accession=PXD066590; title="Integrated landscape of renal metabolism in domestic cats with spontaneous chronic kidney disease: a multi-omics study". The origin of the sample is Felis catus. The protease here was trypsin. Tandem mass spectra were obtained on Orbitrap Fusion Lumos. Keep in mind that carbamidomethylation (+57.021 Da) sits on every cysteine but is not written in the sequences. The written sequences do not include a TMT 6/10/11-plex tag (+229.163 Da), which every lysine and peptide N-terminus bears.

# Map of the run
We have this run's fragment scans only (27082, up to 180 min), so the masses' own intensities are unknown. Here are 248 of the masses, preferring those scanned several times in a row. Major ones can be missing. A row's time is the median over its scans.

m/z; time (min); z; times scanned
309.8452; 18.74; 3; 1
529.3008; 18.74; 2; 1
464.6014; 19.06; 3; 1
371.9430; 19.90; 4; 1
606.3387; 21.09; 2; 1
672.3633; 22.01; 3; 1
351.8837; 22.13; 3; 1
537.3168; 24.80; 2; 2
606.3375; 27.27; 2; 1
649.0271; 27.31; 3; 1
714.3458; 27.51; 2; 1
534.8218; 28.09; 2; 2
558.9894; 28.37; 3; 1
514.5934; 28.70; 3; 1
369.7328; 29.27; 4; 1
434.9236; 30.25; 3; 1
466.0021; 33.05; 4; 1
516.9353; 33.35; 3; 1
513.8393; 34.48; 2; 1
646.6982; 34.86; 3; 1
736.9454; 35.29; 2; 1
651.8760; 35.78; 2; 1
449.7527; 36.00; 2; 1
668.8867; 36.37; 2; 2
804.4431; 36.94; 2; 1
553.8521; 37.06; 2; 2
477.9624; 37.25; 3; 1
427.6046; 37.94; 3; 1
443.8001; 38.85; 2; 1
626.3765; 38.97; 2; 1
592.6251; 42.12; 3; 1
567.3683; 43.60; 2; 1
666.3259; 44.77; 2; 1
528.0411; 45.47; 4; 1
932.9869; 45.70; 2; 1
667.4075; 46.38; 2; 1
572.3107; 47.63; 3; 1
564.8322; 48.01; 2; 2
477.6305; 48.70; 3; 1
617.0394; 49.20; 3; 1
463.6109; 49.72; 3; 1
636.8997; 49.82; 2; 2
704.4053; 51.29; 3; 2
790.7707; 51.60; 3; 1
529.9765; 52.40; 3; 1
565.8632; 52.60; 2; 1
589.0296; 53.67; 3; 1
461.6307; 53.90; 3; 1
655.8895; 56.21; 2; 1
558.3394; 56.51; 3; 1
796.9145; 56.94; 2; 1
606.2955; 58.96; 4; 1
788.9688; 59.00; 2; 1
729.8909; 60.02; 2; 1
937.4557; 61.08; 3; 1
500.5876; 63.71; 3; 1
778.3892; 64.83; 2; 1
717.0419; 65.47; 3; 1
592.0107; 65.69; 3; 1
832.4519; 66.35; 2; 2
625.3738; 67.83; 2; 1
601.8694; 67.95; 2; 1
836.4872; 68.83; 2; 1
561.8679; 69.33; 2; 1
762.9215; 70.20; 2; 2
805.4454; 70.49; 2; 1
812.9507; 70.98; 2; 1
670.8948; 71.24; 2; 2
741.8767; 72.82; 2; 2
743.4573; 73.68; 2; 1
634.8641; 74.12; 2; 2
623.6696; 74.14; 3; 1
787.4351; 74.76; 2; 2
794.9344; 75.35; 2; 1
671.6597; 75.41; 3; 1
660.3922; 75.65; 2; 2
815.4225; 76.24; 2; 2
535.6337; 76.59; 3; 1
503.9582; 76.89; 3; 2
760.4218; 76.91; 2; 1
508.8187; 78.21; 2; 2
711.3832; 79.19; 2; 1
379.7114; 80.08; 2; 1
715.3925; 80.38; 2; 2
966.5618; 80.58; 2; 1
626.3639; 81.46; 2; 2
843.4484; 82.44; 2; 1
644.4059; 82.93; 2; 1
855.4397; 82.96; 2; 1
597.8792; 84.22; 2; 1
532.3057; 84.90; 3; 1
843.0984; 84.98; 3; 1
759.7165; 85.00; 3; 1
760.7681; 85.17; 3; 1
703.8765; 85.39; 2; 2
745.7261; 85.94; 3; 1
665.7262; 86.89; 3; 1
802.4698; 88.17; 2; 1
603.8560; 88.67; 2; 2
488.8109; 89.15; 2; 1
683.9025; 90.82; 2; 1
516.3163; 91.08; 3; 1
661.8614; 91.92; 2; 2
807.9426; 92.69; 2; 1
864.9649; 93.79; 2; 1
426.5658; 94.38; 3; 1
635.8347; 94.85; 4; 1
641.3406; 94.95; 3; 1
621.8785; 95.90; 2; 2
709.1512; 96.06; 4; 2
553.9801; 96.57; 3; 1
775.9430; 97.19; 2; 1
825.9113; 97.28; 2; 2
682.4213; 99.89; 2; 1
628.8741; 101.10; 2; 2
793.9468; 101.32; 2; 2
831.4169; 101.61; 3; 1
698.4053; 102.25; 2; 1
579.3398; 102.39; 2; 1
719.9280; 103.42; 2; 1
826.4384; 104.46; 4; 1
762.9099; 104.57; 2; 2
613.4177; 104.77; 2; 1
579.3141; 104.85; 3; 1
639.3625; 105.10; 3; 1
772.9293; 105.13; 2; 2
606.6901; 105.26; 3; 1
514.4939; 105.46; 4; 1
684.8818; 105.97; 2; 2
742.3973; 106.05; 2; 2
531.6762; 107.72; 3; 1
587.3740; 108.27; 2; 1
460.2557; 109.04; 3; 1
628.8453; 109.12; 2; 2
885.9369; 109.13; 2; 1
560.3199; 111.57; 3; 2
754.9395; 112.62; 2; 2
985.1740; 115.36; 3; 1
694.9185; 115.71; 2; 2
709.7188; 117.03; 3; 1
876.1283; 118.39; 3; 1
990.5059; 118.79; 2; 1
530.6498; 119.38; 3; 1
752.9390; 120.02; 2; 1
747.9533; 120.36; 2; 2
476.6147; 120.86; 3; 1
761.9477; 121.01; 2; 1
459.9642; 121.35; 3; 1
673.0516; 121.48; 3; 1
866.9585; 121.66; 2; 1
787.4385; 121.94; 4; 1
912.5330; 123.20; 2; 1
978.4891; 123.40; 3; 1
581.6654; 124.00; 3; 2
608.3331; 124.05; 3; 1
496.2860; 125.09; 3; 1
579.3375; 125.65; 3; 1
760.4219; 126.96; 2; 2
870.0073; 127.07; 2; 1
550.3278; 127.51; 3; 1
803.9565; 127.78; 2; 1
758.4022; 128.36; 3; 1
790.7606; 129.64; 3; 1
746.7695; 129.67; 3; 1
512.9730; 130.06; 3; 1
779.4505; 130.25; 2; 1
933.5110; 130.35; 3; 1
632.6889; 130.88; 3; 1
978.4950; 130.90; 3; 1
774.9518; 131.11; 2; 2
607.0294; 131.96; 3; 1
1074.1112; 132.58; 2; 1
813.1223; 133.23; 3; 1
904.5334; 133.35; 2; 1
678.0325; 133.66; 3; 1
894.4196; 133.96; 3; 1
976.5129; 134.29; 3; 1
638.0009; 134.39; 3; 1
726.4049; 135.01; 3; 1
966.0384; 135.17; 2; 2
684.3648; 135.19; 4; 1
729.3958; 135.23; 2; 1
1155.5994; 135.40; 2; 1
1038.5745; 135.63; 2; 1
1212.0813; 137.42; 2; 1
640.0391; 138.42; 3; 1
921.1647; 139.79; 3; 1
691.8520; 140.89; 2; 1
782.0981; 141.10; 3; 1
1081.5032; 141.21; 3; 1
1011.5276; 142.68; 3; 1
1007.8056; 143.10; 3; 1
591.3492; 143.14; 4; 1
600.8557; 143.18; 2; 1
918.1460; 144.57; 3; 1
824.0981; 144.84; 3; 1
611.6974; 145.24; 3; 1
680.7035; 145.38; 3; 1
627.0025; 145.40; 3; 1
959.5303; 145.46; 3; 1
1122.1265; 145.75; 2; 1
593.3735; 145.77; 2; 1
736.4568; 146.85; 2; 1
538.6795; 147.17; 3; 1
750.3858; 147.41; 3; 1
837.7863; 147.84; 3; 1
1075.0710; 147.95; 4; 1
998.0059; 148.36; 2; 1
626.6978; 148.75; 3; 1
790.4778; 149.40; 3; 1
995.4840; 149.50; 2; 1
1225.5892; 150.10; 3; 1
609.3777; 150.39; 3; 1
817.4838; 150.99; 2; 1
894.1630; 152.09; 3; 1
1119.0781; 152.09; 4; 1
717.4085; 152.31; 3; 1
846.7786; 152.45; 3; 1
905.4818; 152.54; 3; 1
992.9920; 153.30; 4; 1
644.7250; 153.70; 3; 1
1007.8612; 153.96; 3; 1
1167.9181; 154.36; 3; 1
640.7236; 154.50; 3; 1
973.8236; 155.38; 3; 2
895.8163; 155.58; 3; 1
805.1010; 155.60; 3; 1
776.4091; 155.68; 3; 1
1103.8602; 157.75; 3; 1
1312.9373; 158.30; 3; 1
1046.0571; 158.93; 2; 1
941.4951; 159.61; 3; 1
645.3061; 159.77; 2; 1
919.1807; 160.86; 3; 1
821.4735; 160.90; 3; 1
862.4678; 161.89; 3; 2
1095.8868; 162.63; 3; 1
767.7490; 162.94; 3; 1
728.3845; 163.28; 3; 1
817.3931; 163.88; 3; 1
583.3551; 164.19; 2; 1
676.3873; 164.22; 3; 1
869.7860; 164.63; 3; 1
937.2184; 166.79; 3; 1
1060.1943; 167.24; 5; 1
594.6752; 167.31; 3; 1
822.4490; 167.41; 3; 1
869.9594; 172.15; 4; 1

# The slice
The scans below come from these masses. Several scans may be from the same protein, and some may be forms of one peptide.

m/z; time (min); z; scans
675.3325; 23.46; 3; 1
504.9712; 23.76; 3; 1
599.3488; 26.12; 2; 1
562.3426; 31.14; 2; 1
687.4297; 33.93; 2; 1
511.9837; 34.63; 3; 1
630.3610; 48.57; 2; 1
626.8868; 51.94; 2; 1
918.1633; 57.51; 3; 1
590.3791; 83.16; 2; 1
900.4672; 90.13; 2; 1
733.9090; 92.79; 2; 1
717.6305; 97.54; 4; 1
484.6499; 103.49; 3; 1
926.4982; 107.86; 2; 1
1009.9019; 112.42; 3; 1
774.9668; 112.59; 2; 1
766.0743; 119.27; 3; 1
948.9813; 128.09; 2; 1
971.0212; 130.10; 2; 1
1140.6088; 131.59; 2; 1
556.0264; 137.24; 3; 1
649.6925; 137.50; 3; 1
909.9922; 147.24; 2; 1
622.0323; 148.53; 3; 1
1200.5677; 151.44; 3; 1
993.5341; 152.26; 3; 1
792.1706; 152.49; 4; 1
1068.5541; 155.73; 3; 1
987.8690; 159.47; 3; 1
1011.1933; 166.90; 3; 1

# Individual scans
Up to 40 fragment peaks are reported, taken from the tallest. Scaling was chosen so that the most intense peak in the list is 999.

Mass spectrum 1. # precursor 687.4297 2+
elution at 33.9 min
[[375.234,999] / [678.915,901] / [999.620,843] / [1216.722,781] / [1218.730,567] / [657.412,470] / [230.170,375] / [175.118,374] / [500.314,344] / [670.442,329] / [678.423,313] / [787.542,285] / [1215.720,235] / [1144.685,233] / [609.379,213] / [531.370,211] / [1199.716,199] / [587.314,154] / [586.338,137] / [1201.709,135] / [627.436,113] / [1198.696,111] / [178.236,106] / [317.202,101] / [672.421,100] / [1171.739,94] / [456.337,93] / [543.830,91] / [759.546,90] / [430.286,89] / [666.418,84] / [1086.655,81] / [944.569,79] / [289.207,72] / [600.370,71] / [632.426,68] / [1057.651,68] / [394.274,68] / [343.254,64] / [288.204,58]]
Best hit: SLKPDSLR
Posterior probability: 0.99
Peak assignments:
| m/z | ion |
|---|---|
| 175.118 | y1 |
| 230.170 | cleaved tag |
| 288.204 | y2 |
| 289.207 | a1 |
| 317.202 | b1 |
| 375.234 | y3 |
| 430.286 | b2 |
| 500.314 | b5^2 |
| 543.830 | b6^2 |
| 587.314 | y5 |
| 600.370 | b7^2 |
| 678.423 | prec-H2O^2 |
| 678.915 | prec-NH3^2 |
| 759.546 | a3 |
| 787.542 | b3 |
| 944.569 | y6 |
| 999.620 | b5 |
| 1057.651 | y7 |
| 1086.655 | b6 |

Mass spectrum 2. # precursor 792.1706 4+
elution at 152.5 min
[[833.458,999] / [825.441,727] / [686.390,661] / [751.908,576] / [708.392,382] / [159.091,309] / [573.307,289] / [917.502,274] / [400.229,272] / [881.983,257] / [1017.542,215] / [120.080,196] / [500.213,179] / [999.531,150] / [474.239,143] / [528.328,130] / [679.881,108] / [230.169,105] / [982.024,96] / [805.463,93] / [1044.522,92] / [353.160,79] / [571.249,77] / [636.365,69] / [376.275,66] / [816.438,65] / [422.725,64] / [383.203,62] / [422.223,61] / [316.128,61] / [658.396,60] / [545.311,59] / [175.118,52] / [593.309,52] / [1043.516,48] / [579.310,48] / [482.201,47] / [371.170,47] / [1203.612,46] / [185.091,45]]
Best hit: DEVLFPSWEALFSGSSEGQLKPGAR
Posterior probability: 0.99
Peak assignments:
| m/z | ion |
|---|---|
| 120.080 | immonium F |
| 159.091 | immonium W |
| 175.118 | y1 |
| 185.091 | PS internal |
| 230.169 | cleaved tag |
| 316.128 | WE internal |
| 353.160 | PSW-H2O internal |
| 371.170 | PSW internal |
| 383.203 | y4-NH3 |
| 400.229 | y4 |
| 474.239 | b2 |
| 500.213 | PSWE internal |
| 528.328 | y8^2 |
| 545.311 | a3 |
| 571.249 | PSWEA internal |
| 573.307 | b3 |
| 636.365 | y10^2 |
| 658.396 | a4 |
| 679.881 | y11^2 |
| 686.390 | b4 |
| 708.392 | y12^2 |
| 751.908 | y13^2 |
| 805.463 | a5 |
| 816.438 | y14-H2O^2 |
| 825.441 | y14^2 |
| 833.458 | b5 |
| 881.983 | y15^2 |
| 917.502 | y16^2 |
| 982.024 | y17^2 |
| 999.531 | b7-H2O |
| 1017.542 | b7 |
| 1203.612 | b8 |

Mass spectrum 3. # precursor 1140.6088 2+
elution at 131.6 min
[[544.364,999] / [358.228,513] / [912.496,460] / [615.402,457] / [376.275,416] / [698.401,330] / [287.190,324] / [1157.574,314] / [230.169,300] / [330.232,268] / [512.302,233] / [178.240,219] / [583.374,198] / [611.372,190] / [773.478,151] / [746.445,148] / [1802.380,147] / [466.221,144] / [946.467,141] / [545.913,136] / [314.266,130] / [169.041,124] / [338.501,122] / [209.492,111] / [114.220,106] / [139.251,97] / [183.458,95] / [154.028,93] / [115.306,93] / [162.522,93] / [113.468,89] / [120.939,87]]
Best hit: GAPGVSVDMNITYMAPAK
Posterior probability: 0.99
Peak assignments:
| m/z | ion |
|---|---|
| 230.169 | cleaved tag |
| 287.190 | b1 |
| 330.232 | a2 |
| 358.228 | b2 |
| 376.275 | y1 |
| 512.302 | b4 |
| 544.364 | y3 |
| 583.374 | a5 |
| 611.372 | b5 |
| 615.402 | y4 |
| 698.401 | b6 |
| 746.445 | y5 |
| 912.496 | b8 |
| 1157.574 | b10 |

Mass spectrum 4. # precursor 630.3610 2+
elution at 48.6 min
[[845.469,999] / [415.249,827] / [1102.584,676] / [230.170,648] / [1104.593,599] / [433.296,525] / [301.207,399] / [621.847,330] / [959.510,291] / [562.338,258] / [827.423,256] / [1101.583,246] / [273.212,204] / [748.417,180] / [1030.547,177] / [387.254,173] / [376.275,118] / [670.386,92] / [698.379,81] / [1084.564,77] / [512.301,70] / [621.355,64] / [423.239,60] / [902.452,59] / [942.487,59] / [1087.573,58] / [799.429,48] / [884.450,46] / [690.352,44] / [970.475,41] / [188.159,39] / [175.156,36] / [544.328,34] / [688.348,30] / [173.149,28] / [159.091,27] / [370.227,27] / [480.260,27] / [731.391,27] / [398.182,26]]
Best hit: ANPWEGK
Posterior probability: 0.99
Peak assignments:
| m/z | ion |
|---|---|
| 159.091 | immonium W |
| 230.170 | cleaved tag |
| 273.212 | a1 |
| 301.207 | b1 |
| 376.275 | y1 |
| 387.254 | a2 |
| 398.182 | NPW internal |
| 415.249 | b2 |
| 423.239 | y5^2 |
| 433.296 | y2 |
| 480.260 | y6^2 |
| 512.301 | b3 |
| 544.328 | y3-H2O |
| 562.338 | y3 |
| 621.355 | prec-H2O^2 |
| 621.847 | prec-NH3^2 |
| 670.386 | a4 |
| 698.379 | b4 |
| 731.391 | y4-NH3 |
| 748.417 | y4 |
| 799.429 | a5 |
| 827.423 | b5 |
| 845.469 | y5 |
| 884.450 | b6 |
| 942.487 | y6-NH3 |
| 959.510 | y6 |

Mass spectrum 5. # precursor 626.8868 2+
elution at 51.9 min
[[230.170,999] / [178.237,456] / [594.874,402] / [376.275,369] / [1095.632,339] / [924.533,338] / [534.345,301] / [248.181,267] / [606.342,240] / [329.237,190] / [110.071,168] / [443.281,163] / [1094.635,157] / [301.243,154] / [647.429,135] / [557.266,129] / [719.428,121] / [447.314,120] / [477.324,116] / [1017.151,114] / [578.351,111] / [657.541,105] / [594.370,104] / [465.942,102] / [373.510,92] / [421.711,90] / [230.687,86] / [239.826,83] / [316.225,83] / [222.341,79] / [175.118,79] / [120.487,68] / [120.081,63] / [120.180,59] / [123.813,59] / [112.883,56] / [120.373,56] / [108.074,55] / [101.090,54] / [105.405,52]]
Best hit: VNYIGTK
Posterior probability: 0.99
Peak assignments:
| m/z | ion |
|---|---|
| 230.170 | cleaved tag |
| 301.243 | a1 |
| 329.237 | b1 |
| 376.275 | y1 |
| 443.281 | b2 |
| 477.324 | y2 |
| 534.345 | y3 |
| 578.351 | a3 |
| 606.342 | b3 |
| 647.429 | y4 |
| 719.428 | b4 |
| 924.533 | y6 |

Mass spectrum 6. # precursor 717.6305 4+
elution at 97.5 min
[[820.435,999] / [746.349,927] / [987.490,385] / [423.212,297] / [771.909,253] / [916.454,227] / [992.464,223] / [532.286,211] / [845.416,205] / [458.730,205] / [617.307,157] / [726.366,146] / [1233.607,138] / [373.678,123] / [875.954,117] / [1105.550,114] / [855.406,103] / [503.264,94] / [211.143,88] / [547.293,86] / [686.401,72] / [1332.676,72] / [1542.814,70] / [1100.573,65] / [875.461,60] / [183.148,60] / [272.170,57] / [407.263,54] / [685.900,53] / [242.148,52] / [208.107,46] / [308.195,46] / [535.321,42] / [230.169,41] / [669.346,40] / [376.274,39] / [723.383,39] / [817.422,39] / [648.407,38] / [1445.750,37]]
Best hit: GTDNEVAALQPPLVQLHEGHPYPR
Posterior probability: 0.99
Peak assignments:
| m/z | ion |
|---|---|
| 183.148 | PL-CO internal |
| 211.143 | PL internal |
| 230.169 | cleaved tag |
| 242.148 | LQ internal |
| 272.170 | y2 |
| 308.195 | PPL internal |
| 407.263 | PPLV internal |
| 503.264 | b3 |
| 532.286 | y4 |
| 535.321 | PPLVQ internal |
| 547.293 | y14^3 |
| 617.307 | b4 |
| 648.407 | PPLVQL internal |
| 669.346 | y5 |
| 723.383 | y12^2 |
| 726.366 | y6 |
| 746.349 | b5 |
| 771.909 | y13^2 |
| 817.422 | a6 |
| 820.435 | y14^2 |
| 845.416 | b6 |
| 855.406 | y7 |
| 875.461 | y15-H2O^2 |
| 875.954 | y15-NH3^2 |
| 916.454 | b7 |
| 987.490 | b8 |
| 992.464 | y8 |
| 1100.573 | b9 |
| 1105.550 | y9 |
| 1233.607 | y10 |
| 1332.676 | y11 |
| 1445.750 | y12 |
| 1542.814 | y13 |

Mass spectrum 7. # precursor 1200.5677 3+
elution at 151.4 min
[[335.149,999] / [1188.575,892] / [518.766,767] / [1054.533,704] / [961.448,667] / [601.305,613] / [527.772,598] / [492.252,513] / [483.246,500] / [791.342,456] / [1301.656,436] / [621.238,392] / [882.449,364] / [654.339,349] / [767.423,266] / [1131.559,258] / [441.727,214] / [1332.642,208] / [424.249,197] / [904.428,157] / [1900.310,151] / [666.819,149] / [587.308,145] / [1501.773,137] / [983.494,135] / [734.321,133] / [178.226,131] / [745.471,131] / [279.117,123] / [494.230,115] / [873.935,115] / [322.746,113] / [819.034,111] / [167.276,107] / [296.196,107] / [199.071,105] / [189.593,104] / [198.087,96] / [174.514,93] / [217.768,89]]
Best hit: GHTELDTAFMYSDGQSESILGGLGLGLGGGDCR
Posterior probability: 0.99
Peak assignments:
| m/z | ion |
|---|---|
| 279.117 | FM internal |
| 335.149 | y2 |
| 424.249 | b2 |
| 441.727 | b6^2 |
| 483.246 | b7-H2O^2 |
| 492.252 | b7^2 |
| 518.766 | b8-H2O^2 |
| 527.772 | b8^2 |
| 601.305 | b9^2 |
| 621.238 | y6 |
| 654.339 | b4 |
| 666.819 | b10^2 |
| 734.321 | y7 |
| 767.423 | b5 |
| 791.342 | y8 |
| 882.449 | b6 |
| 904.428 | y9 |
| 961.448 | y10 |
| 983.494 | b7 |
| 1054.533 | b8 |
| 1131.559 | y12 |
| 1188.575 | y13 |
| 1301.656 | y14 |
| 1332.642 | b10 |
| 1501.773 | y16 |

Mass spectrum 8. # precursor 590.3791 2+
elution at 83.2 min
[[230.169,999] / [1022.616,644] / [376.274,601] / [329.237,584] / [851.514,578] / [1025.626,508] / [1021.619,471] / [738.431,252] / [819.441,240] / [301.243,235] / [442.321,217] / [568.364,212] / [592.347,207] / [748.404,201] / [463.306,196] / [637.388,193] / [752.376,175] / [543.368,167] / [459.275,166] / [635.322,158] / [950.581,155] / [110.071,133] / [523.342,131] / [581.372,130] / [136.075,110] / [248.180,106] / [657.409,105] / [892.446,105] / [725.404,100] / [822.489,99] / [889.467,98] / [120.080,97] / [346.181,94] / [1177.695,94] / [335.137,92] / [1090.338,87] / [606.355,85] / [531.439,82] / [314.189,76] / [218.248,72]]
Best hit: VLGFGTK
Posterior probability: 0.75
Alternatives: something else (confidence 0.25)
Peak assignments:
| m/z | ion |
|---|---|
| 120.080 | immonium F |
| 230.169 | cleaved tag |
| 301.243 | a1 |
| 329.237 | b1 |
| 376.274 | y1 |
| 442.321 | b2 |
| 581.372 | prec-H2O^2 |
| 738.431 | y5 |
| 851.514 | y6 |

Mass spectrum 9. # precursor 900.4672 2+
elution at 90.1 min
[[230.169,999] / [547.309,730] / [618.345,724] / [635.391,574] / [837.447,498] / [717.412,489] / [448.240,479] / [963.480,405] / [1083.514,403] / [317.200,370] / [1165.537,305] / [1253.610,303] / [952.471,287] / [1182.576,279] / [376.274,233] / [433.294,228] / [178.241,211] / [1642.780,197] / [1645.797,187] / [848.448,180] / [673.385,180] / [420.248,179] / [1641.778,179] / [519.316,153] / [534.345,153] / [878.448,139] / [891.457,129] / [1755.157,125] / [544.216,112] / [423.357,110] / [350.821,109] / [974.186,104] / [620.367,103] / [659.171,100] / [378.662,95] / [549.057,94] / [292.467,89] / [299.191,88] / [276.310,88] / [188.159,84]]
Best hit: SMVAVMDSDTTGK
Posterior probability: 0.99
Peak assignments:
| m/z | ion |
|---|---|
| 230.169 | cleaved tag |
| 317.200 | b1 |
| 376.274 | y1 |
| 420.248 | a2 |
| 433.294 | y2 |
| 448.240 | b2 |
| 519.316 | a3 |
| 534.345 | y3 |
| 547.309 | b3 |
| 618.345 | b4 |
| 635.391 | y4 |
| 717.412 | b5 |
| 837.447 | y6 |
| 848.448 | b6 |
| 891.457 | prec-H2O^2 |
| 952.471 | y7 |
| 963.480 | b7 |
| 1083.514 | y8 |
| 1165.537 | b9 |
| 1182.576 | y9 |
| 1253.610 | y10 |

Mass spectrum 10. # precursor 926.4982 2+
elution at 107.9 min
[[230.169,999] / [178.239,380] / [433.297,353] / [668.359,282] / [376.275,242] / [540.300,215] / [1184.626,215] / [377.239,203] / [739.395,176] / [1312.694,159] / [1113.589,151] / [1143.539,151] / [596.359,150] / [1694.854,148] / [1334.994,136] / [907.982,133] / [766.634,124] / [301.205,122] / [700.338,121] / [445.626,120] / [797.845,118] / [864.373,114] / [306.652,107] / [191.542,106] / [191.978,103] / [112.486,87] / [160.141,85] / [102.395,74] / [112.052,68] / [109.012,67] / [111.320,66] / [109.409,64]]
Best hit: FYQASTSELYGK
Posterior probability: 0.99
Peak assignments:
| m/z | ion |
|---|---|
| 230.169 | cleaved tag |
| 376.275 | y1 |
| 377.239 | b1 |
| 433.297 | y2 |
| 540.300 | b2 |
| 596.359 | y3 |
| 668.359 | b3 |
| 739.395 | b4 |
| 1113.589 | y8 |
| 1143.539 | b8 |
| 1184.626 | y9 |
| 1312.694 | y10 |

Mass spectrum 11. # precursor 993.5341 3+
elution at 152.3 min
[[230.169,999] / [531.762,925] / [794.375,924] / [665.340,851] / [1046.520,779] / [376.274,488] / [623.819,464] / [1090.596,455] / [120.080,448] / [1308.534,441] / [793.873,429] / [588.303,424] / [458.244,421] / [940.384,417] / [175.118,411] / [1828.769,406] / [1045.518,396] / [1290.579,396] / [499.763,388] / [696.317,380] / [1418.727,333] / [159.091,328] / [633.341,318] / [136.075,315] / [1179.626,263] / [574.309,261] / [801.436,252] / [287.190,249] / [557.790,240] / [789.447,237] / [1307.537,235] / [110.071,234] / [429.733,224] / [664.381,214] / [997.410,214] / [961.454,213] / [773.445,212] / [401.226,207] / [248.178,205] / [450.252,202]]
Best hit: YGTLHGGM(+15.99)IATLVDNVSTLALISTER isolated at M+1
Posterior probability: 0.90
Peak assignments:
| m/z | ion |
|---|---|
| 110.071 | immonium H |
| 136.075 | immonium Y |
| 175.118 | y1 |
| 230.169 | cleaved tag |
| 401.226 | b5^2 |
| 429.733 | b6^2 |
| 450.252 | b2 |
| 458.244 | b7^2 |
| 531.762 | b8^2 |
| 588.303 | b9^2 |
| 623.819 | b10^2 |
| 664.381 | b4 |
| 665.340 | b11-H2O^2 |
| 773.445 | a5 |
| 789.447 | y7 |
| 801.436 | b5 |
| 1090.596 | y10 |
| 1418.727 | y13 |

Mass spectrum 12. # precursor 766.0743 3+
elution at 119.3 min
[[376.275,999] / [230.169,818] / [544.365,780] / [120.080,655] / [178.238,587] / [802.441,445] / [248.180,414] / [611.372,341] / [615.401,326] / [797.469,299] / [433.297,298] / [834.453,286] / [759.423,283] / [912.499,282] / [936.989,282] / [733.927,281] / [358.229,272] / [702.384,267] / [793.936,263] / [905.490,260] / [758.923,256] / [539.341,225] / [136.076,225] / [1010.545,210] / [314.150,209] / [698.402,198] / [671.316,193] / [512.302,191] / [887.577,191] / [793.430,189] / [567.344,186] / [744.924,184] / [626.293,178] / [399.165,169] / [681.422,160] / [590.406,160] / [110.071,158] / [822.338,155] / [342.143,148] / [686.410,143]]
Against scan 3, this peptide measures about 16.00 Da heavier. Shared peaks include that scan's b2, b4, b5, b6, b8, y1, y3 and y4.
Best hit: GAPGVSVDM(+15.99)NITYMAPAK
Posterior probability: 0.85
Alternatives: GAPGVSVDMNITYM(+15.99)APAK (confidence 0.15)
Peak assignments (top candidate):
| m/z | ion |
|---|---|
| 136.076 | immonium Y |
| 230.169 | cleaved tag |
| 358.229 | b2 |
| 376.275 | y1 |
| 512.302 | b4 |
| 544.365 | y3 |
| 611.372 | b5 |
| 615.401 | y4 |
| 698.402 | b6 |
| 797.469 | b7 |
| 912.499 | b8 |
| 1010.545 | y7 |

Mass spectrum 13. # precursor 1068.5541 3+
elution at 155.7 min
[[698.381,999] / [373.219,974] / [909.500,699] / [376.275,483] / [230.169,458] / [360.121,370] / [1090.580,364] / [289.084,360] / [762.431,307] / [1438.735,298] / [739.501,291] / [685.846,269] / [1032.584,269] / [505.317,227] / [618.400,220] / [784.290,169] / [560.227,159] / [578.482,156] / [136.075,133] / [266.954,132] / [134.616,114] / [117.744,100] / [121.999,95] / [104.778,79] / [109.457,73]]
Best hit: IQQYFPSNYVEDISTVDVEELEK
Posterior probability: 0.90
Peak assignments:
| m/z | ion |
|---|---|
| 136.075 | immonium Y |
| 230.169 | cleaved tag |
| 376.275 | y1 |
| 505.317 | y2 |
| 618.400 | y3 |
| 762.431 | b4 |
| 909.500 | b5 |
| 1090.580 | y7 |

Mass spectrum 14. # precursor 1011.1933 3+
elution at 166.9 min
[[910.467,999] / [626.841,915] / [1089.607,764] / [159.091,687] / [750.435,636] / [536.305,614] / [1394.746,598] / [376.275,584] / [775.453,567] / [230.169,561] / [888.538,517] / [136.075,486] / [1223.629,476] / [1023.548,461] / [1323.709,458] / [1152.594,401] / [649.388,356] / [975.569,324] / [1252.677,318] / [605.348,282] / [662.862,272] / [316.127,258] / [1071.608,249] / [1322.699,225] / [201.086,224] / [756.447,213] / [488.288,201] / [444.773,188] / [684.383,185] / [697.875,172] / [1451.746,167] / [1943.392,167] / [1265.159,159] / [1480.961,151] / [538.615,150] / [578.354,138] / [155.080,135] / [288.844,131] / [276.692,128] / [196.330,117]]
Best hit: FVELGLSNYAAWEVAEICTLCK
Posterior probability: 0.99
Peak assignments:
| m/z | ion |
|---|---|
| 136.075 | immonium Y |
| 159.091 | immonium W |
| 201.086 | AE internal |
| 230.169 | cleaved tag |
| 316.127 | WE internal |
| 376.275 | y1 |
| 536.305 | y2 |
| 605.348 | b3 |
| 649.388 | y3 |
| 750.435 | y4 |
| 775.453 | b5 |
| 888.538 | b6 |
| 910.467 | y5 |
| 975.569 | b7 |
| 1023.548 | y6 |
| 1071.608 | b8-H2O |
| 1089.607 | b8 |
| 1152.594 | y7 |
| 1223.629 | y8 |
| 1252.677 | b9 |
| 1322.699 | y9 |
| 1323.709 | b10 |
| 1394.746 | b11 |
| 1451.746 | y10 |

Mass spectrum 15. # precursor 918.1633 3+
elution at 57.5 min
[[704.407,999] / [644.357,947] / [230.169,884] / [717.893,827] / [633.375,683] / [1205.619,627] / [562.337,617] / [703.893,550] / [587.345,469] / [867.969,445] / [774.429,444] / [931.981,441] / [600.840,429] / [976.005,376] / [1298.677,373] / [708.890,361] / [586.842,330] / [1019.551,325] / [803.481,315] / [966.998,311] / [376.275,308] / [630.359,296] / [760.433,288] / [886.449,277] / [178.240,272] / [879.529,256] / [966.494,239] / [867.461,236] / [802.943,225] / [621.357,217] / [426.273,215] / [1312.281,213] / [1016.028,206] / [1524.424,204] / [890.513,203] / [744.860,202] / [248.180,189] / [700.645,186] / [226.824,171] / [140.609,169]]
Best hit: EKYPSHSFIGEESVAAGEK
Posterior probability: 0.99
Peak assignments:
| m/z | ion |
|---|---|
| 230.169 | cleaved tag |
| 376.275 | y1 |
| 562.337 | y3 |
| 600.840 | b6^2 |
| 633.375 | y4 |
| 644.357 | b7^2 |
| 704.407 | y5 |
| 708.890 | b8-H2O^2 |
| 717.893 | b8^2 |
| 774.429 | b9^2 |
| 802.943 | b10^2 |
| 803.481 | y6 |
| 867.461 | b11^2 |
| 867.969 | b11^2 isotope |
| 879.529 | b3 |
| 890.513 | y7 |
| 931.981 | b12^2 |
| 966.494 | b13-H2O^2 |
| 966.998 | b13-NH3^2 |
| 1016.028 | b14-H2O^2 |
| 1019.551 | y8 |
| 1205.619 | y10 |

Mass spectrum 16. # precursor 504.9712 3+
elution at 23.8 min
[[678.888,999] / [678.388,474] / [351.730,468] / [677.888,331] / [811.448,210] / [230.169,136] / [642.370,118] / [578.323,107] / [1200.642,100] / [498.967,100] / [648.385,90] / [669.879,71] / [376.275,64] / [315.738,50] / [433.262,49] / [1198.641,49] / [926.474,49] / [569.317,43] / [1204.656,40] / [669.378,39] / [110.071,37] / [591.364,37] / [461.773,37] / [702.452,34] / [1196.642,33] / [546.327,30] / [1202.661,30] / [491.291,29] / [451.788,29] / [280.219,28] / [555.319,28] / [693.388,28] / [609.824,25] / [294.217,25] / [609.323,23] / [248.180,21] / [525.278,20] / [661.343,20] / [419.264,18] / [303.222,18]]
Best hit: KDYGSQK
Posterior probability: 0.99
Peak assignments:
| m/z | ion |
|---|---|
| 230.169 | cleaved tag |
| 294.217 | b1^2 |
| 351.730 | b2^2 |
| 376.275 | y1 |
| 433.262 | b3^2 |
| 461.773 | b4^2 |
| 498.967 | prec-H2O^3 |
| 569.317 | b6^2 |
| 591.364 | y3 |
| 648.385 | y4 |
| 702.452 | b2 |
| 811.448 | y5 |
| 926.474 | y6 |

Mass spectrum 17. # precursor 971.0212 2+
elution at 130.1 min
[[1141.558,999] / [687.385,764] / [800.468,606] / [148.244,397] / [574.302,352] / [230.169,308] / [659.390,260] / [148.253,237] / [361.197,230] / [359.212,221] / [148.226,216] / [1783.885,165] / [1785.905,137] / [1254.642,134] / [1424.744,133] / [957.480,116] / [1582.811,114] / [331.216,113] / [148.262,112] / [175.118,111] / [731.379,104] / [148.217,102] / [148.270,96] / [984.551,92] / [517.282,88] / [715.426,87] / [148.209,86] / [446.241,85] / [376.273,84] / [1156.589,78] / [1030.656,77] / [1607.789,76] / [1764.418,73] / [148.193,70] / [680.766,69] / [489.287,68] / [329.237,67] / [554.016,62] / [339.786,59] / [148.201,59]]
Best hit: ESAGLIPSPELQEWR
Posterior probability: 0.99
Peak assignments:
| m/z | ion |
|---|---|
| 175.118 | y1 |
| 230.169 | cleaved tag |
| 331.216 | a1 |
| 359.212 | b1 |
| 361.197 | y2 |
| 446.241 | b2 |
| 489.287 | a3 |
| 517.282 | b3 |
| 574.302 | b4 |
| 659.390 | a5 |
| 687.385 | b5 |
| 731.379 | y5 |
| 800.468 | b6 |
| 957.480 | y7 |
| 984.551 | b8 |
| 1141.558 | y9 |
| 1254.642 | y10 |
| 1424.744 | y12 |
| 1582.811 | y14 |

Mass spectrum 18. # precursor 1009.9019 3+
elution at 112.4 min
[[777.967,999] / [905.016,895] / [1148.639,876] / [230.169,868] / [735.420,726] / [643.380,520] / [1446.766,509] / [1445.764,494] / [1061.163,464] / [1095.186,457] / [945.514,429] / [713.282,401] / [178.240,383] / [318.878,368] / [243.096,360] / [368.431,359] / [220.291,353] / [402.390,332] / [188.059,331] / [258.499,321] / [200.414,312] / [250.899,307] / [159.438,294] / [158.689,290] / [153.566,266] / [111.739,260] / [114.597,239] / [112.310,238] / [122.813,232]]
Best hit: EQSGLSPKPSLPEAPPVTSPPLAGGR
Posterior probability: 0.60
Alternatives: something else (confidence 0.40)
Peak assignments:
| m/z | ion |
|---|---|
| 230.169 | cleaved tag |
| 643.380 | b8^2 |
| 735.420 | b10^2 |
| 905.016 | b13^2 |
| 1148.639 | y12 |
| 1445.764 | y15 |
| 1446.766 | y15 isotope |

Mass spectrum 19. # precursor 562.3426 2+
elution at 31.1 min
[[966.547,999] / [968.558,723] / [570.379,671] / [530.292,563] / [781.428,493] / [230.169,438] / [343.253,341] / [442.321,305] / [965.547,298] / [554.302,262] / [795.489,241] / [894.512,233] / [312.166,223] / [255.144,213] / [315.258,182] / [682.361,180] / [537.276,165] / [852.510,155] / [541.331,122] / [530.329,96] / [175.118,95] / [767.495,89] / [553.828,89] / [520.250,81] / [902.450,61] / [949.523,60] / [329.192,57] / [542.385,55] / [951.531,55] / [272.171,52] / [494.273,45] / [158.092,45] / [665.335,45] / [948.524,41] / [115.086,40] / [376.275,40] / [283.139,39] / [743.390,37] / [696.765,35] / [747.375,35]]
Best hit: LVQPQGPR
Posterior probability: 0.99
Peak assignments:
| m/z | ion |
|---|---|
| 158.092 | y1-NH3 |
| 175.118 | y1 |
| 230.169 | cleaved tag |
| 255.144 | y2-NH3 |
| 272.171 | y2 |
| 283.139 | PQG internal |
| 312.166 | y3-NH3 |
| 315.258 | a1 |
| 329.192 | y3 |
| 343.253 | b1 |
| 442.321 | b2 |
| 537.276 | y5-NH3 |
| 542.385 | a3 |
| 553.828 | prec-NH3^2 |
| 554.302 | y5 |
| 570.379 | b3 |
| 665.335 | y6-NH3 |
| 682.361 | y6 |
| 767.495 | a5 |
| 781.428 | y7 |
| 795.489 | b5 |
| 852.510 | b6 |

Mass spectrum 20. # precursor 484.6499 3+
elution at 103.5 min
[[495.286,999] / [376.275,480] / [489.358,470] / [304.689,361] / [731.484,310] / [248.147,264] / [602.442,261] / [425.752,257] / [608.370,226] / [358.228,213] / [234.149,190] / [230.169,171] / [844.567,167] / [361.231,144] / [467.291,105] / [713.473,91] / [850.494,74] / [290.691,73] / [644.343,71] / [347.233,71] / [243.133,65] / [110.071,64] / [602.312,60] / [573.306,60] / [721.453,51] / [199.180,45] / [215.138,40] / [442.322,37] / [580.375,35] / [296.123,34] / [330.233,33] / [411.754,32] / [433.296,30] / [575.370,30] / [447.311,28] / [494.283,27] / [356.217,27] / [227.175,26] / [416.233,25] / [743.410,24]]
Best hit: QHLLELLK
Posterior probability: 0.99
Peak assignments:
| m/z | ion |
|---|---|
| 110.071 | immonium H |
| 199.180 | LL-CO internal |
| 215.138 | LE-CO internal |
| 227.175 | LL internal |
| 230.169 | cleaved tag |
| 243.133 | LE internal |
| 248.147 | b2^2 |
| 304.689 | b3^2 |
| 330.233 | a1 |
| 356.217 | LLE internal |
| 358.228 | b1 |
| 361.231 | b4^2 |
| 376.275 | y1 |
| 425.752 | b5^2 |
| 467.291 | a2 |
| 489.358 | y2 |
| 495.286 | b2 |
| 580.375 | a3 |
| 602.442 | y3 |
| 608.370 | b3 |
| 713.473 | y4-H2O |
| 721.453 | b4 |
| 731.484 | y4 |
| 844.567 | y5 |
| 850.494 | b5 |

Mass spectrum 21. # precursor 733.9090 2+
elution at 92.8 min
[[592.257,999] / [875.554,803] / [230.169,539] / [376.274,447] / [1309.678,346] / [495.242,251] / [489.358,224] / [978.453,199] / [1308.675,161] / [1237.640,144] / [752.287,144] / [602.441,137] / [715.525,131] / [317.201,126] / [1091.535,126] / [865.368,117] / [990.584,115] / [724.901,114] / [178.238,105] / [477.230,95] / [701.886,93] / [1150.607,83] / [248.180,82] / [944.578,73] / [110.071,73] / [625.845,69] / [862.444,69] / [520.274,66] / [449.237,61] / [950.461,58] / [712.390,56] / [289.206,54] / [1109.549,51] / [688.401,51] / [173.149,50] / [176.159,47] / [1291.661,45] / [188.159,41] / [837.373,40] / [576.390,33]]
Best hit: SCN(+0.98)CLLLK
Posterior probability: 0.99
Peak assignments:
| m/z | ion |
|---|---|
| 230.169 | cleaved tag |
| 289.206 | a1 |
| 317.201 | b1 |
| 376.274 | y1 |
| 449.237 | a2 |
| 477.230 | b2 |
| 489.358 | y2 |
| 592.257 | b3 |
| 602.441 | y3 |
| 715.525 | y4 |
| 724.901 | prec-H2O^2 |
| 752.287 | b4 |
| 837.373 | a5 |
| 865.368 | b5 |
| 875.554 | y5 |
| 950.461 | a6 |
| 978.453 | b6 |
| 990.584 | y6 |
| 1091.535 | b7 |
| 1150.607 | y7 |

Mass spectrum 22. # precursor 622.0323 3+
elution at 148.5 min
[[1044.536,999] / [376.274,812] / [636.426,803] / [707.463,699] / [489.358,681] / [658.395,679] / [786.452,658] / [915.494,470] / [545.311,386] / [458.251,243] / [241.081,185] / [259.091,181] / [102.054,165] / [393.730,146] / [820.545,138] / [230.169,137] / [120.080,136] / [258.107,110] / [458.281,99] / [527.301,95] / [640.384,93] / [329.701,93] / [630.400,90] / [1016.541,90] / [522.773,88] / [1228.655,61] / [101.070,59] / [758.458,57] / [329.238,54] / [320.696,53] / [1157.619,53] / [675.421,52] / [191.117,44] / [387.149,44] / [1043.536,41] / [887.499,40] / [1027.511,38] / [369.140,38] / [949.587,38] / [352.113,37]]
Best hit: VESLQEEIAFLK
Posterior probability: 0.99
Peak assignments:
| m/z | ion |
|---|---|
| 101.070 | immonium Q |
| 102.054 | immonium E |
| 120.080 | immonium F |
| 230.169 | cleaved tag |
| 241.081 | EE-H2O internal |
| 258.107 | QE internal |
| 259.091 | EE internal |
| 329.238 | b1 |
| 369.140 | QEE-H2O internal |
| 376.274 | y1 |
| 387.149 | QEE internal |
| 458.281 | b2 |
| 489.358 | y2 |
| 527.301 | b3-H2O |
| 545.311 | b3 |
| 630.400 | a4 |
| 636.426 | y3 |
| 640.384 | b4-H2O |
| 658.395 | b4 |
| 707.463 | y4 |
| 758.458 | a5 |
| 786.452 | b5 |
| 820.545 | y5 |
| 887.499 | a6 |
| 915.494 | b6 |
| 949.587 | y6 |
| 1016.541 | a7 |
| 1027.511 | b7-NH3 |
| 1044.536 | b7 |
| 1157.619 | b8 |
| 1228.655 | b9 |

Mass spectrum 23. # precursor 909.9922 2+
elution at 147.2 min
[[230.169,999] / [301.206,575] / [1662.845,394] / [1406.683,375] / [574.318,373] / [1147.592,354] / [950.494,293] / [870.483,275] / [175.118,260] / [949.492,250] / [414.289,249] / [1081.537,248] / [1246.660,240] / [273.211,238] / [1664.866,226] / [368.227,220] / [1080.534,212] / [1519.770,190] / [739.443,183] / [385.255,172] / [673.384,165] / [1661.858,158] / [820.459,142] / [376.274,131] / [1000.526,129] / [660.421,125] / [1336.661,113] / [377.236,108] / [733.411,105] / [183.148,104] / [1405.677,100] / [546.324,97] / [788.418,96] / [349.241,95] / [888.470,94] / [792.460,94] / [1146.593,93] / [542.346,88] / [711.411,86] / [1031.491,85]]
Best hit: ALCVFEMPTGVPLR
Posterior probability: 0.99
Peak assignments:
| m/z | ion |
|---|---|
| 175.118 | y1 |
| 230.169 | cleaved tag |
| 273.211 | a1 |
| 301.206 | b1 |
| 368.227 | y3-NH3 |
| 385.255 | y3 |
| 414.289 | b2 |
| 546.324 | a3 |
| 574.318 | b3 |
| 673.384 | b4 |
| 739.443 | y7 |
| 792.460 | a5 |
| 820.459 | b5 |
| 870.483 | y8 |
| 949.492 | b6 |
| 950.494 | b6 isotope |
| 1080.534 | b7 |
| 1081.537 | b7 isotope |
| 1146.593 | y10 |
| 1405.677 | y12 |

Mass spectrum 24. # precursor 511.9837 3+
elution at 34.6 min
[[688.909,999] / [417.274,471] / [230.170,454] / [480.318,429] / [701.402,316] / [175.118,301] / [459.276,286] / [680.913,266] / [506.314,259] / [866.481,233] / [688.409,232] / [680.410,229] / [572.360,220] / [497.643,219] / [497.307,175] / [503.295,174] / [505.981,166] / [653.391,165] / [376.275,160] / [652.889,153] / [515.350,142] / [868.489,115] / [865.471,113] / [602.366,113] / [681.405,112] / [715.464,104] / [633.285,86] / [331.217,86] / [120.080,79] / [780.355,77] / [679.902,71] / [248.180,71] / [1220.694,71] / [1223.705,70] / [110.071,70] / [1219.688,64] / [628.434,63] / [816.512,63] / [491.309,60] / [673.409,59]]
Best hit: TQLETSLKR
Posterior probability: 0.99
Peak assignments:
| m/z | ion |
|---|---|
| 175.118 | y1 |
| 230.170 | cleaved tag |
| 331.217 | b1 |
| 417.274 | y5^2 |
| 459.276 | b2 |
| 505.981 | prec-H2O^3 |
| 506.314 | prec-H2O^3 isotope |
| 515.350 | y2-NH3 |
| 572.360 | b3 |
| 602.366 | y8^2 |
| 628.434 | y3-NH3 |
| 673.409 | a4 |
| 680.410 | b8^2 |
| 680.913 | b8^2 isotope |
| 701.402 | b4 |
| 715.464 | y4-NH3 |
| 816.512 | y5-NH3 |

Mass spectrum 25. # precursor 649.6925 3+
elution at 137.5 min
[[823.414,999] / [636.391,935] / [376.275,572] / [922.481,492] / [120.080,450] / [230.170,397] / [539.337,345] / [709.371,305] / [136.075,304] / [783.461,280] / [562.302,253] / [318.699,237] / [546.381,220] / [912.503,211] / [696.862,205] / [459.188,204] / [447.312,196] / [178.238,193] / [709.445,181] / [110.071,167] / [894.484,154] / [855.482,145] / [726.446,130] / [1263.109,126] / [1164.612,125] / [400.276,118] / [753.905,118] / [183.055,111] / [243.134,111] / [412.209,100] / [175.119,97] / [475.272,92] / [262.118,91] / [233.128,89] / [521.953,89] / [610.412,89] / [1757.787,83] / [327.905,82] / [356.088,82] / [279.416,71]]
Best hit: SSASFNVIEFPYK
Posterior probability: 0.99
Peak assignments:
| m/z | ion |
|---|---|
| 120.080 | immonium F |
| 136.075 | immonium Y |
| 230.170 | cleaved tag |
| 243.134 | IE internal |
| 262.118 | FN internal |
| 318.699 | y3^2 |
| 376.275 | y1 |
| 475.272 | b3 |
| 539.337 | y2 |
| 562.302 | b4 |
| 636.391 | y3 |
| 709.371 | b5 |
| 783.461 | y4 |
| 823.414 | b6 |
| 894.484 | y5-H2O |
| 912.503 | y5 |
| 922.481 | b7 |
| 1164.612 | b9 |

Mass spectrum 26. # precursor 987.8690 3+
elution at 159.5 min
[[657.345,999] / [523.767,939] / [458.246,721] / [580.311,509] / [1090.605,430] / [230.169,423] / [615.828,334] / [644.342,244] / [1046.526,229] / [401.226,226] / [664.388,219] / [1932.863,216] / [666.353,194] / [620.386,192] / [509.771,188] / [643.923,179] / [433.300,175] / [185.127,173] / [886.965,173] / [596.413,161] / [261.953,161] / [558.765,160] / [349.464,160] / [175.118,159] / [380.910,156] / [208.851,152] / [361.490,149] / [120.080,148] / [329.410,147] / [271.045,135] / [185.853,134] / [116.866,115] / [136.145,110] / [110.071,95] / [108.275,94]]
Best hit: YGTLHGGMIATLVDNVSTLALISTER
Posterior probability: 0.90
Peak assignments:
| m/z | ion |
|---|---|
| 110.071 | immonium H |
| 175.118 | y1 |
| 185.127 | IA internal |
| 230.169 | cleaved tag |
| 401.226 | b5^2 |
| 458.246 | b7^2 |
| 523.767 | b8^2 |
| 580.311 | b9^2 |
| 615.828 | b10^2 |
| 657.345 | b11-H2O^2 |
| 664.388 | b4 |
| 666.353 | b11^2 |
| 886.965 | b15^2 |
| 1046.526 | b8 |
| 1090.605 | y10 |

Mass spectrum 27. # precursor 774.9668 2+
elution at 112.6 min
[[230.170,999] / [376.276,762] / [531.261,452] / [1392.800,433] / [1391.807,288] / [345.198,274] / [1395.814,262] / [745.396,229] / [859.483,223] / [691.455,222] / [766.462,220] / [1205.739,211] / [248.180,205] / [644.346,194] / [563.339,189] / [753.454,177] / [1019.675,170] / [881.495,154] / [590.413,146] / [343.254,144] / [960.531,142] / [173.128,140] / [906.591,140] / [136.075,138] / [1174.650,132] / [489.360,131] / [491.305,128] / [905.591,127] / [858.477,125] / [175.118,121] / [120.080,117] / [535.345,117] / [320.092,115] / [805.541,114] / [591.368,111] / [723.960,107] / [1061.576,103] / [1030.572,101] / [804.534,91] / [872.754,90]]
Best hit: DGELTLTTLK
Posterior probability: 0.99
Peak assignments:
| m/z | ion |
|---|---|
| 230.170 | cleaved tag |
| 345.198 | b1 |
| 376.276 | y1 |
| 489.360 | y2 |
| 531.261 | b3 |
| 590.413 | y3 |
| 644.346 | b4 |
| 691.455 | y4 |
| 745.396 | b5 |
| 804.534 | y5 |
| 858.477 | b6 |
| 905.591 | y6 |
| 906.591 | y6 isotope |

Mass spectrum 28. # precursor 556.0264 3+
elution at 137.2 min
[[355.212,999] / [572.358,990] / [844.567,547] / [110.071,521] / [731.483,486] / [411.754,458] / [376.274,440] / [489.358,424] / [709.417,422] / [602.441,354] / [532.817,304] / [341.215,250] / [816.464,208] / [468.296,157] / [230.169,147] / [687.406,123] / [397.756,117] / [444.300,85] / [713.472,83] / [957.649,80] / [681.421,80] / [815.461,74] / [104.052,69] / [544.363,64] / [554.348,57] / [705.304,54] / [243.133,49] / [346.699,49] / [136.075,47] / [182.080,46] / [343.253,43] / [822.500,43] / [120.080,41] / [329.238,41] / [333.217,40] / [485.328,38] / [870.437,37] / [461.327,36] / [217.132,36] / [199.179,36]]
Compared with scan 20, this peptide measures about 214.13 Da heavier. Recurring here: scan 20's y1, y2, y3, y4 and y5. Shifted by that mass, divided by the ion's charge: scan 20's b1 to 572.358 (b3 here), b2 to 709.417 (b4 here), b2^2 to 355.212 (b4^2 here), b3 to 822.500 (b5 here), b3^2 to 411.754 (b5^2 here).
Best hit: LTQHLLELLK
Posterior probability: 0.99
Peak assignments:
| m/z | ion |
|---|---|
| 110.071 | immonium H |
| 230.169 | cleaved tag |
| 243.133 | LE internal |
| 343.253 | b1 |
| 346.699 | b4-NH3^2 |
| 355.212 | b4^2 |
| 376.274 | y1 |
| 411.754 | b5^2 |
| 444.300 | b2 |
| 468.296 | b6^2 |
| 489.358 | y2 |
| 532.817 | b7^2 |
| 544.363 | a3 |
| 554.348 | b3-H2O |
| 572.358 | b3 |
| 602.441 | y3 |
| 681.421 | a4 |
| 709.417 | b4 |
| 713.472 | y4-H2O |
| 731.483 | y4 |
| 822.500 | b5 |
| 844.567 | y5 |
| 957.649 | y6 |

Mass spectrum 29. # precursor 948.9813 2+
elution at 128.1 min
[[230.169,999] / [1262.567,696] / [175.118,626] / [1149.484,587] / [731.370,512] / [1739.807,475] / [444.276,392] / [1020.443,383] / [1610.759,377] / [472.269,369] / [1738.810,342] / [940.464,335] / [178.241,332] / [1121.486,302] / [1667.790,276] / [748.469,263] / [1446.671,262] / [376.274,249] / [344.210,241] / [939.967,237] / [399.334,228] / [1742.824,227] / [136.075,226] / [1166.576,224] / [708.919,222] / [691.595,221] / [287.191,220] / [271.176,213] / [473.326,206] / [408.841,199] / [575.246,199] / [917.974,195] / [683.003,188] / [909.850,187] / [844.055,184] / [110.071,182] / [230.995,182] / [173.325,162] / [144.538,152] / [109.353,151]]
Best hit: GGQMQCEELIAYLR
Posterior probability: 0.99
Peak assignments:
| m/z | ion |
|---|---|
| 136.075 | immonium Y |
| 175.118 | y1 |
| 230.169 | cleaved tag |
| 271.176 | y2-NH3 |
| 287.191 | b1 |
| 344.210 | b2 |
| 444.276 | a3 |
| 472.269 | b3 |
| 731.370 | b5 |
| 748.469 | y6 |
| 939.967 | prec-H2O^2 |
| 940.464 | prec-NH3^2 |
| 1020.443 | b7 |
| 1121.486 | a8 |
| 1149.484 | b8 |
| 1166.576 | y9 |
| 1262.567 | b9 |
| 1610.759 | y13 |

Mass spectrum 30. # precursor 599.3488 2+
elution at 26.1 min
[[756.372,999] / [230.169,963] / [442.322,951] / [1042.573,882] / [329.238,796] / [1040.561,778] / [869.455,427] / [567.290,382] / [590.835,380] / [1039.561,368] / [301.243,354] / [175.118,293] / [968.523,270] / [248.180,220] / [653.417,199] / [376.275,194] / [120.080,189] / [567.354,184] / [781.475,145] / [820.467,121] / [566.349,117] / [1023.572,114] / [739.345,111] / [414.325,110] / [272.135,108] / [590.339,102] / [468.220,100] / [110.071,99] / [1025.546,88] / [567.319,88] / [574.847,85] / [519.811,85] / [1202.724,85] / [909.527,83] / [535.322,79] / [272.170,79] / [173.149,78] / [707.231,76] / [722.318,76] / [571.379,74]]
Best hit: VIPNQQNR
Posterior probability: 0.99
Peak assignments:
| m/z | ion |
|---|---|
| 175.118 | y1 |
| 230.169 | cleaved tag |
| 272.135 | y2-NH3 |
| 301.243 | a1 |
| 329.238 | b1 |
| 414.325 | a2 |
| 442.322 | b2 |
| 468.220 | PNQQ internal |
| 590.339 | prec-H2O^2 |
| 590.835 | prec-NH3^2 |
| 653.417 | b4 |
| 739.345 | y6-NH3 |
| 756.372 | y6 |
| 781.475 | b5 |
| 869.455 | y7 |
| 909.527 | b6 |
| 1023.572 | b7 |

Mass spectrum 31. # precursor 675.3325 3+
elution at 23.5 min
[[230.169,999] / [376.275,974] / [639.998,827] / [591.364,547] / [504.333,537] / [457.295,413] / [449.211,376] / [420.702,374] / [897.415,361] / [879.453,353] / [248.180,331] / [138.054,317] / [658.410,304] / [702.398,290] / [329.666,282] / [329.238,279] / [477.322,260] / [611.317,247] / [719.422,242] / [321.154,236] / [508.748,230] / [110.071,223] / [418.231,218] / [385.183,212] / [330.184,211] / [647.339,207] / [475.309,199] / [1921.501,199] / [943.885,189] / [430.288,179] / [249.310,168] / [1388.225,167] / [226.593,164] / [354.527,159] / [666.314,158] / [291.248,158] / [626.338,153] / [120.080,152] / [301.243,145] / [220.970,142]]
Best hit: HNCQAGFTCQNTK
Posterior probability: 0.99
Peak assignments:
| m/z | ion |
|---|---|
| 110.071 | immonium H |
| 120.080 | immonium F |
| 230.169 | cleaved tag |
| 321.154 | b3^2 |
| 376.275 | y1 |
| 385.183 | b4^2 |
| 420.702 | b5^2 |
| 449.211 | b6^2 |
| 477.322 | y2 |
| 591.364 | y3 |
| 702.398 | y4-NH3 |
| 719.422 | y4 |
| 879.453 | y5 |
| 897.415 | b6 |

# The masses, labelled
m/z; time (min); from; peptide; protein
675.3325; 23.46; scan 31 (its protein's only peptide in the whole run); HNCQAGFTCQNTK; FBLN2 (rests on one peptide)
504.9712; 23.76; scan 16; KDYGSQK; TSPAN1
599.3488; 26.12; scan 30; VIPNQQNR; MPP1
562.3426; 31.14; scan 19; LVQPQGPR; AOC1
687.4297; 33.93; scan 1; SLKPDSLR; NADP-dependent oxidoreductase domain-containing protein (A0ABI7ZPU9)
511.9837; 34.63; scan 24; TQLETSLKR; NADP-dependent oxidoreductase domain-containing protein (A0ABI7ZPU9)
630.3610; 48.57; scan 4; ANPWEGK; NADP-dependent oxidoreductase domain-containing protein (A0ABI7ZPU9)
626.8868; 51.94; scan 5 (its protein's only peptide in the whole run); VNYIGTK; NSDHL (rests on one peptide)
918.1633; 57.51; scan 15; EKYPSHSFIGEESVAAGEK; IMPA1
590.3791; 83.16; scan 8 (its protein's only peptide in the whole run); VLGFGTK (uncertain); BCL2L14, if the peptide is right (rests on one peptide)
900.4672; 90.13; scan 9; SMVAVMDSDTTGK; PCYOX1
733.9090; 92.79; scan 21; SCN(+0.98)CLLLK; ENO1
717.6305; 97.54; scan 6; GTDNEVAALQPPLVQLHEGHPYPR; COL18A1
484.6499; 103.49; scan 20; QHLLELLK; ACOT13
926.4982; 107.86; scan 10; FYQASTSELYGK; GMDS
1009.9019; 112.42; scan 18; EQSGLSPKPSLPEAPPVTSPPLAGGR (uncertain); COL18A1, if the peptide is right
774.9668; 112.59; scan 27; DGELTLTTLK; PALM2AKAP2
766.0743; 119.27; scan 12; GAPGVSVDM(+15.99)NITYMAPAK (site uncertain); ACOT13
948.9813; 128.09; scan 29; GGQMQCEELIAYLR; ITGAV
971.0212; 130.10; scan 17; ESAGLIPSPELQEWR; MPP1
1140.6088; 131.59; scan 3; GAPGVSVDMNITYMAPAK; ACOT13
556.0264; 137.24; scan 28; LTQHLLELLK; ACOT13
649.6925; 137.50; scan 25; SSASFNVIEFPYK; ITGAV
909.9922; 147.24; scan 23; ALCVFEMPTGVPLR; AOC1
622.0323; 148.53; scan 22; VESLQEEIAFLK; VIM
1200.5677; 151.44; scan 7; GHTELDTAFMYSDGQSESILGGLGLGLGGGDCR; NADP-dependent oxidoreductase domain-containing protein (A0ABI7ZPU9)
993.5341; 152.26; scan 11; YGTLHGGM(+15.99)IATLVDNVSTLALISTER isolated at M+1; ACOT13
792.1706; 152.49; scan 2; DEVLFPSWEALFSGSSEGQLKPGAR; COL18A1
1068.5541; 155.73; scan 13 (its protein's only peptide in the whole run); IQQYFPSNYVEDISTVDVEELEK; PLCG2 (rests on one peptide)
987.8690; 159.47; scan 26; YGTLHGGMIATLVDNVSTLALISTER; ACOT13
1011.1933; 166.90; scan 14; FVELGLSNYAAWEVAEICTLCK; NADP-dependent oxidoreductase domain-containing protein (A0ABI7ZPU9)

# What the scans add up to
- Scans 1, 4, 7, 14 and 24: 5 peptides of NADP-dependent oxidoreductase domain-containing protein (A0ABI7ZPU9). These scans cover residues 41-73, 80-103 and 139-160 of its 333 residues.
- Scans 2 and 6: 2 peptides of Thrombospondin-like N-terminal domain-containing protein (COL18A1, A0ABI7ZPG2). These scans cover residues 1231-1254 and 1383-1407 of its 1492 residues. Scan 18 may belong here too.
- Scans 3, 11, 12, 20, 26 and 28: 4 peptides of Thioesterase domain-containing protein (ACOT13, A0ABI7ZDU6). These scans cover residues 4-13 and 52-95 of its 145 residues.
- Scans 17 and 30: 2 peptides of 55 kDa erythrocyte membrane protein (MPP1, A0ABI7VTB0). These scans cover residues 148-155 and 213-227 of its 466 residues.
- Scans 19 and 23: 2 peptides of Amine oxidase (AOC1, A0ABI7XRB1). These scans cover residues 307-314 and 420-433 of its 757 residues.
- Scans 25 and 29: 2 peptides of Integrin subunit alpha V (ITGAV, A0ABI7YCS4). These scans cover residues 559-572 and 950-962 of its 1061 residues.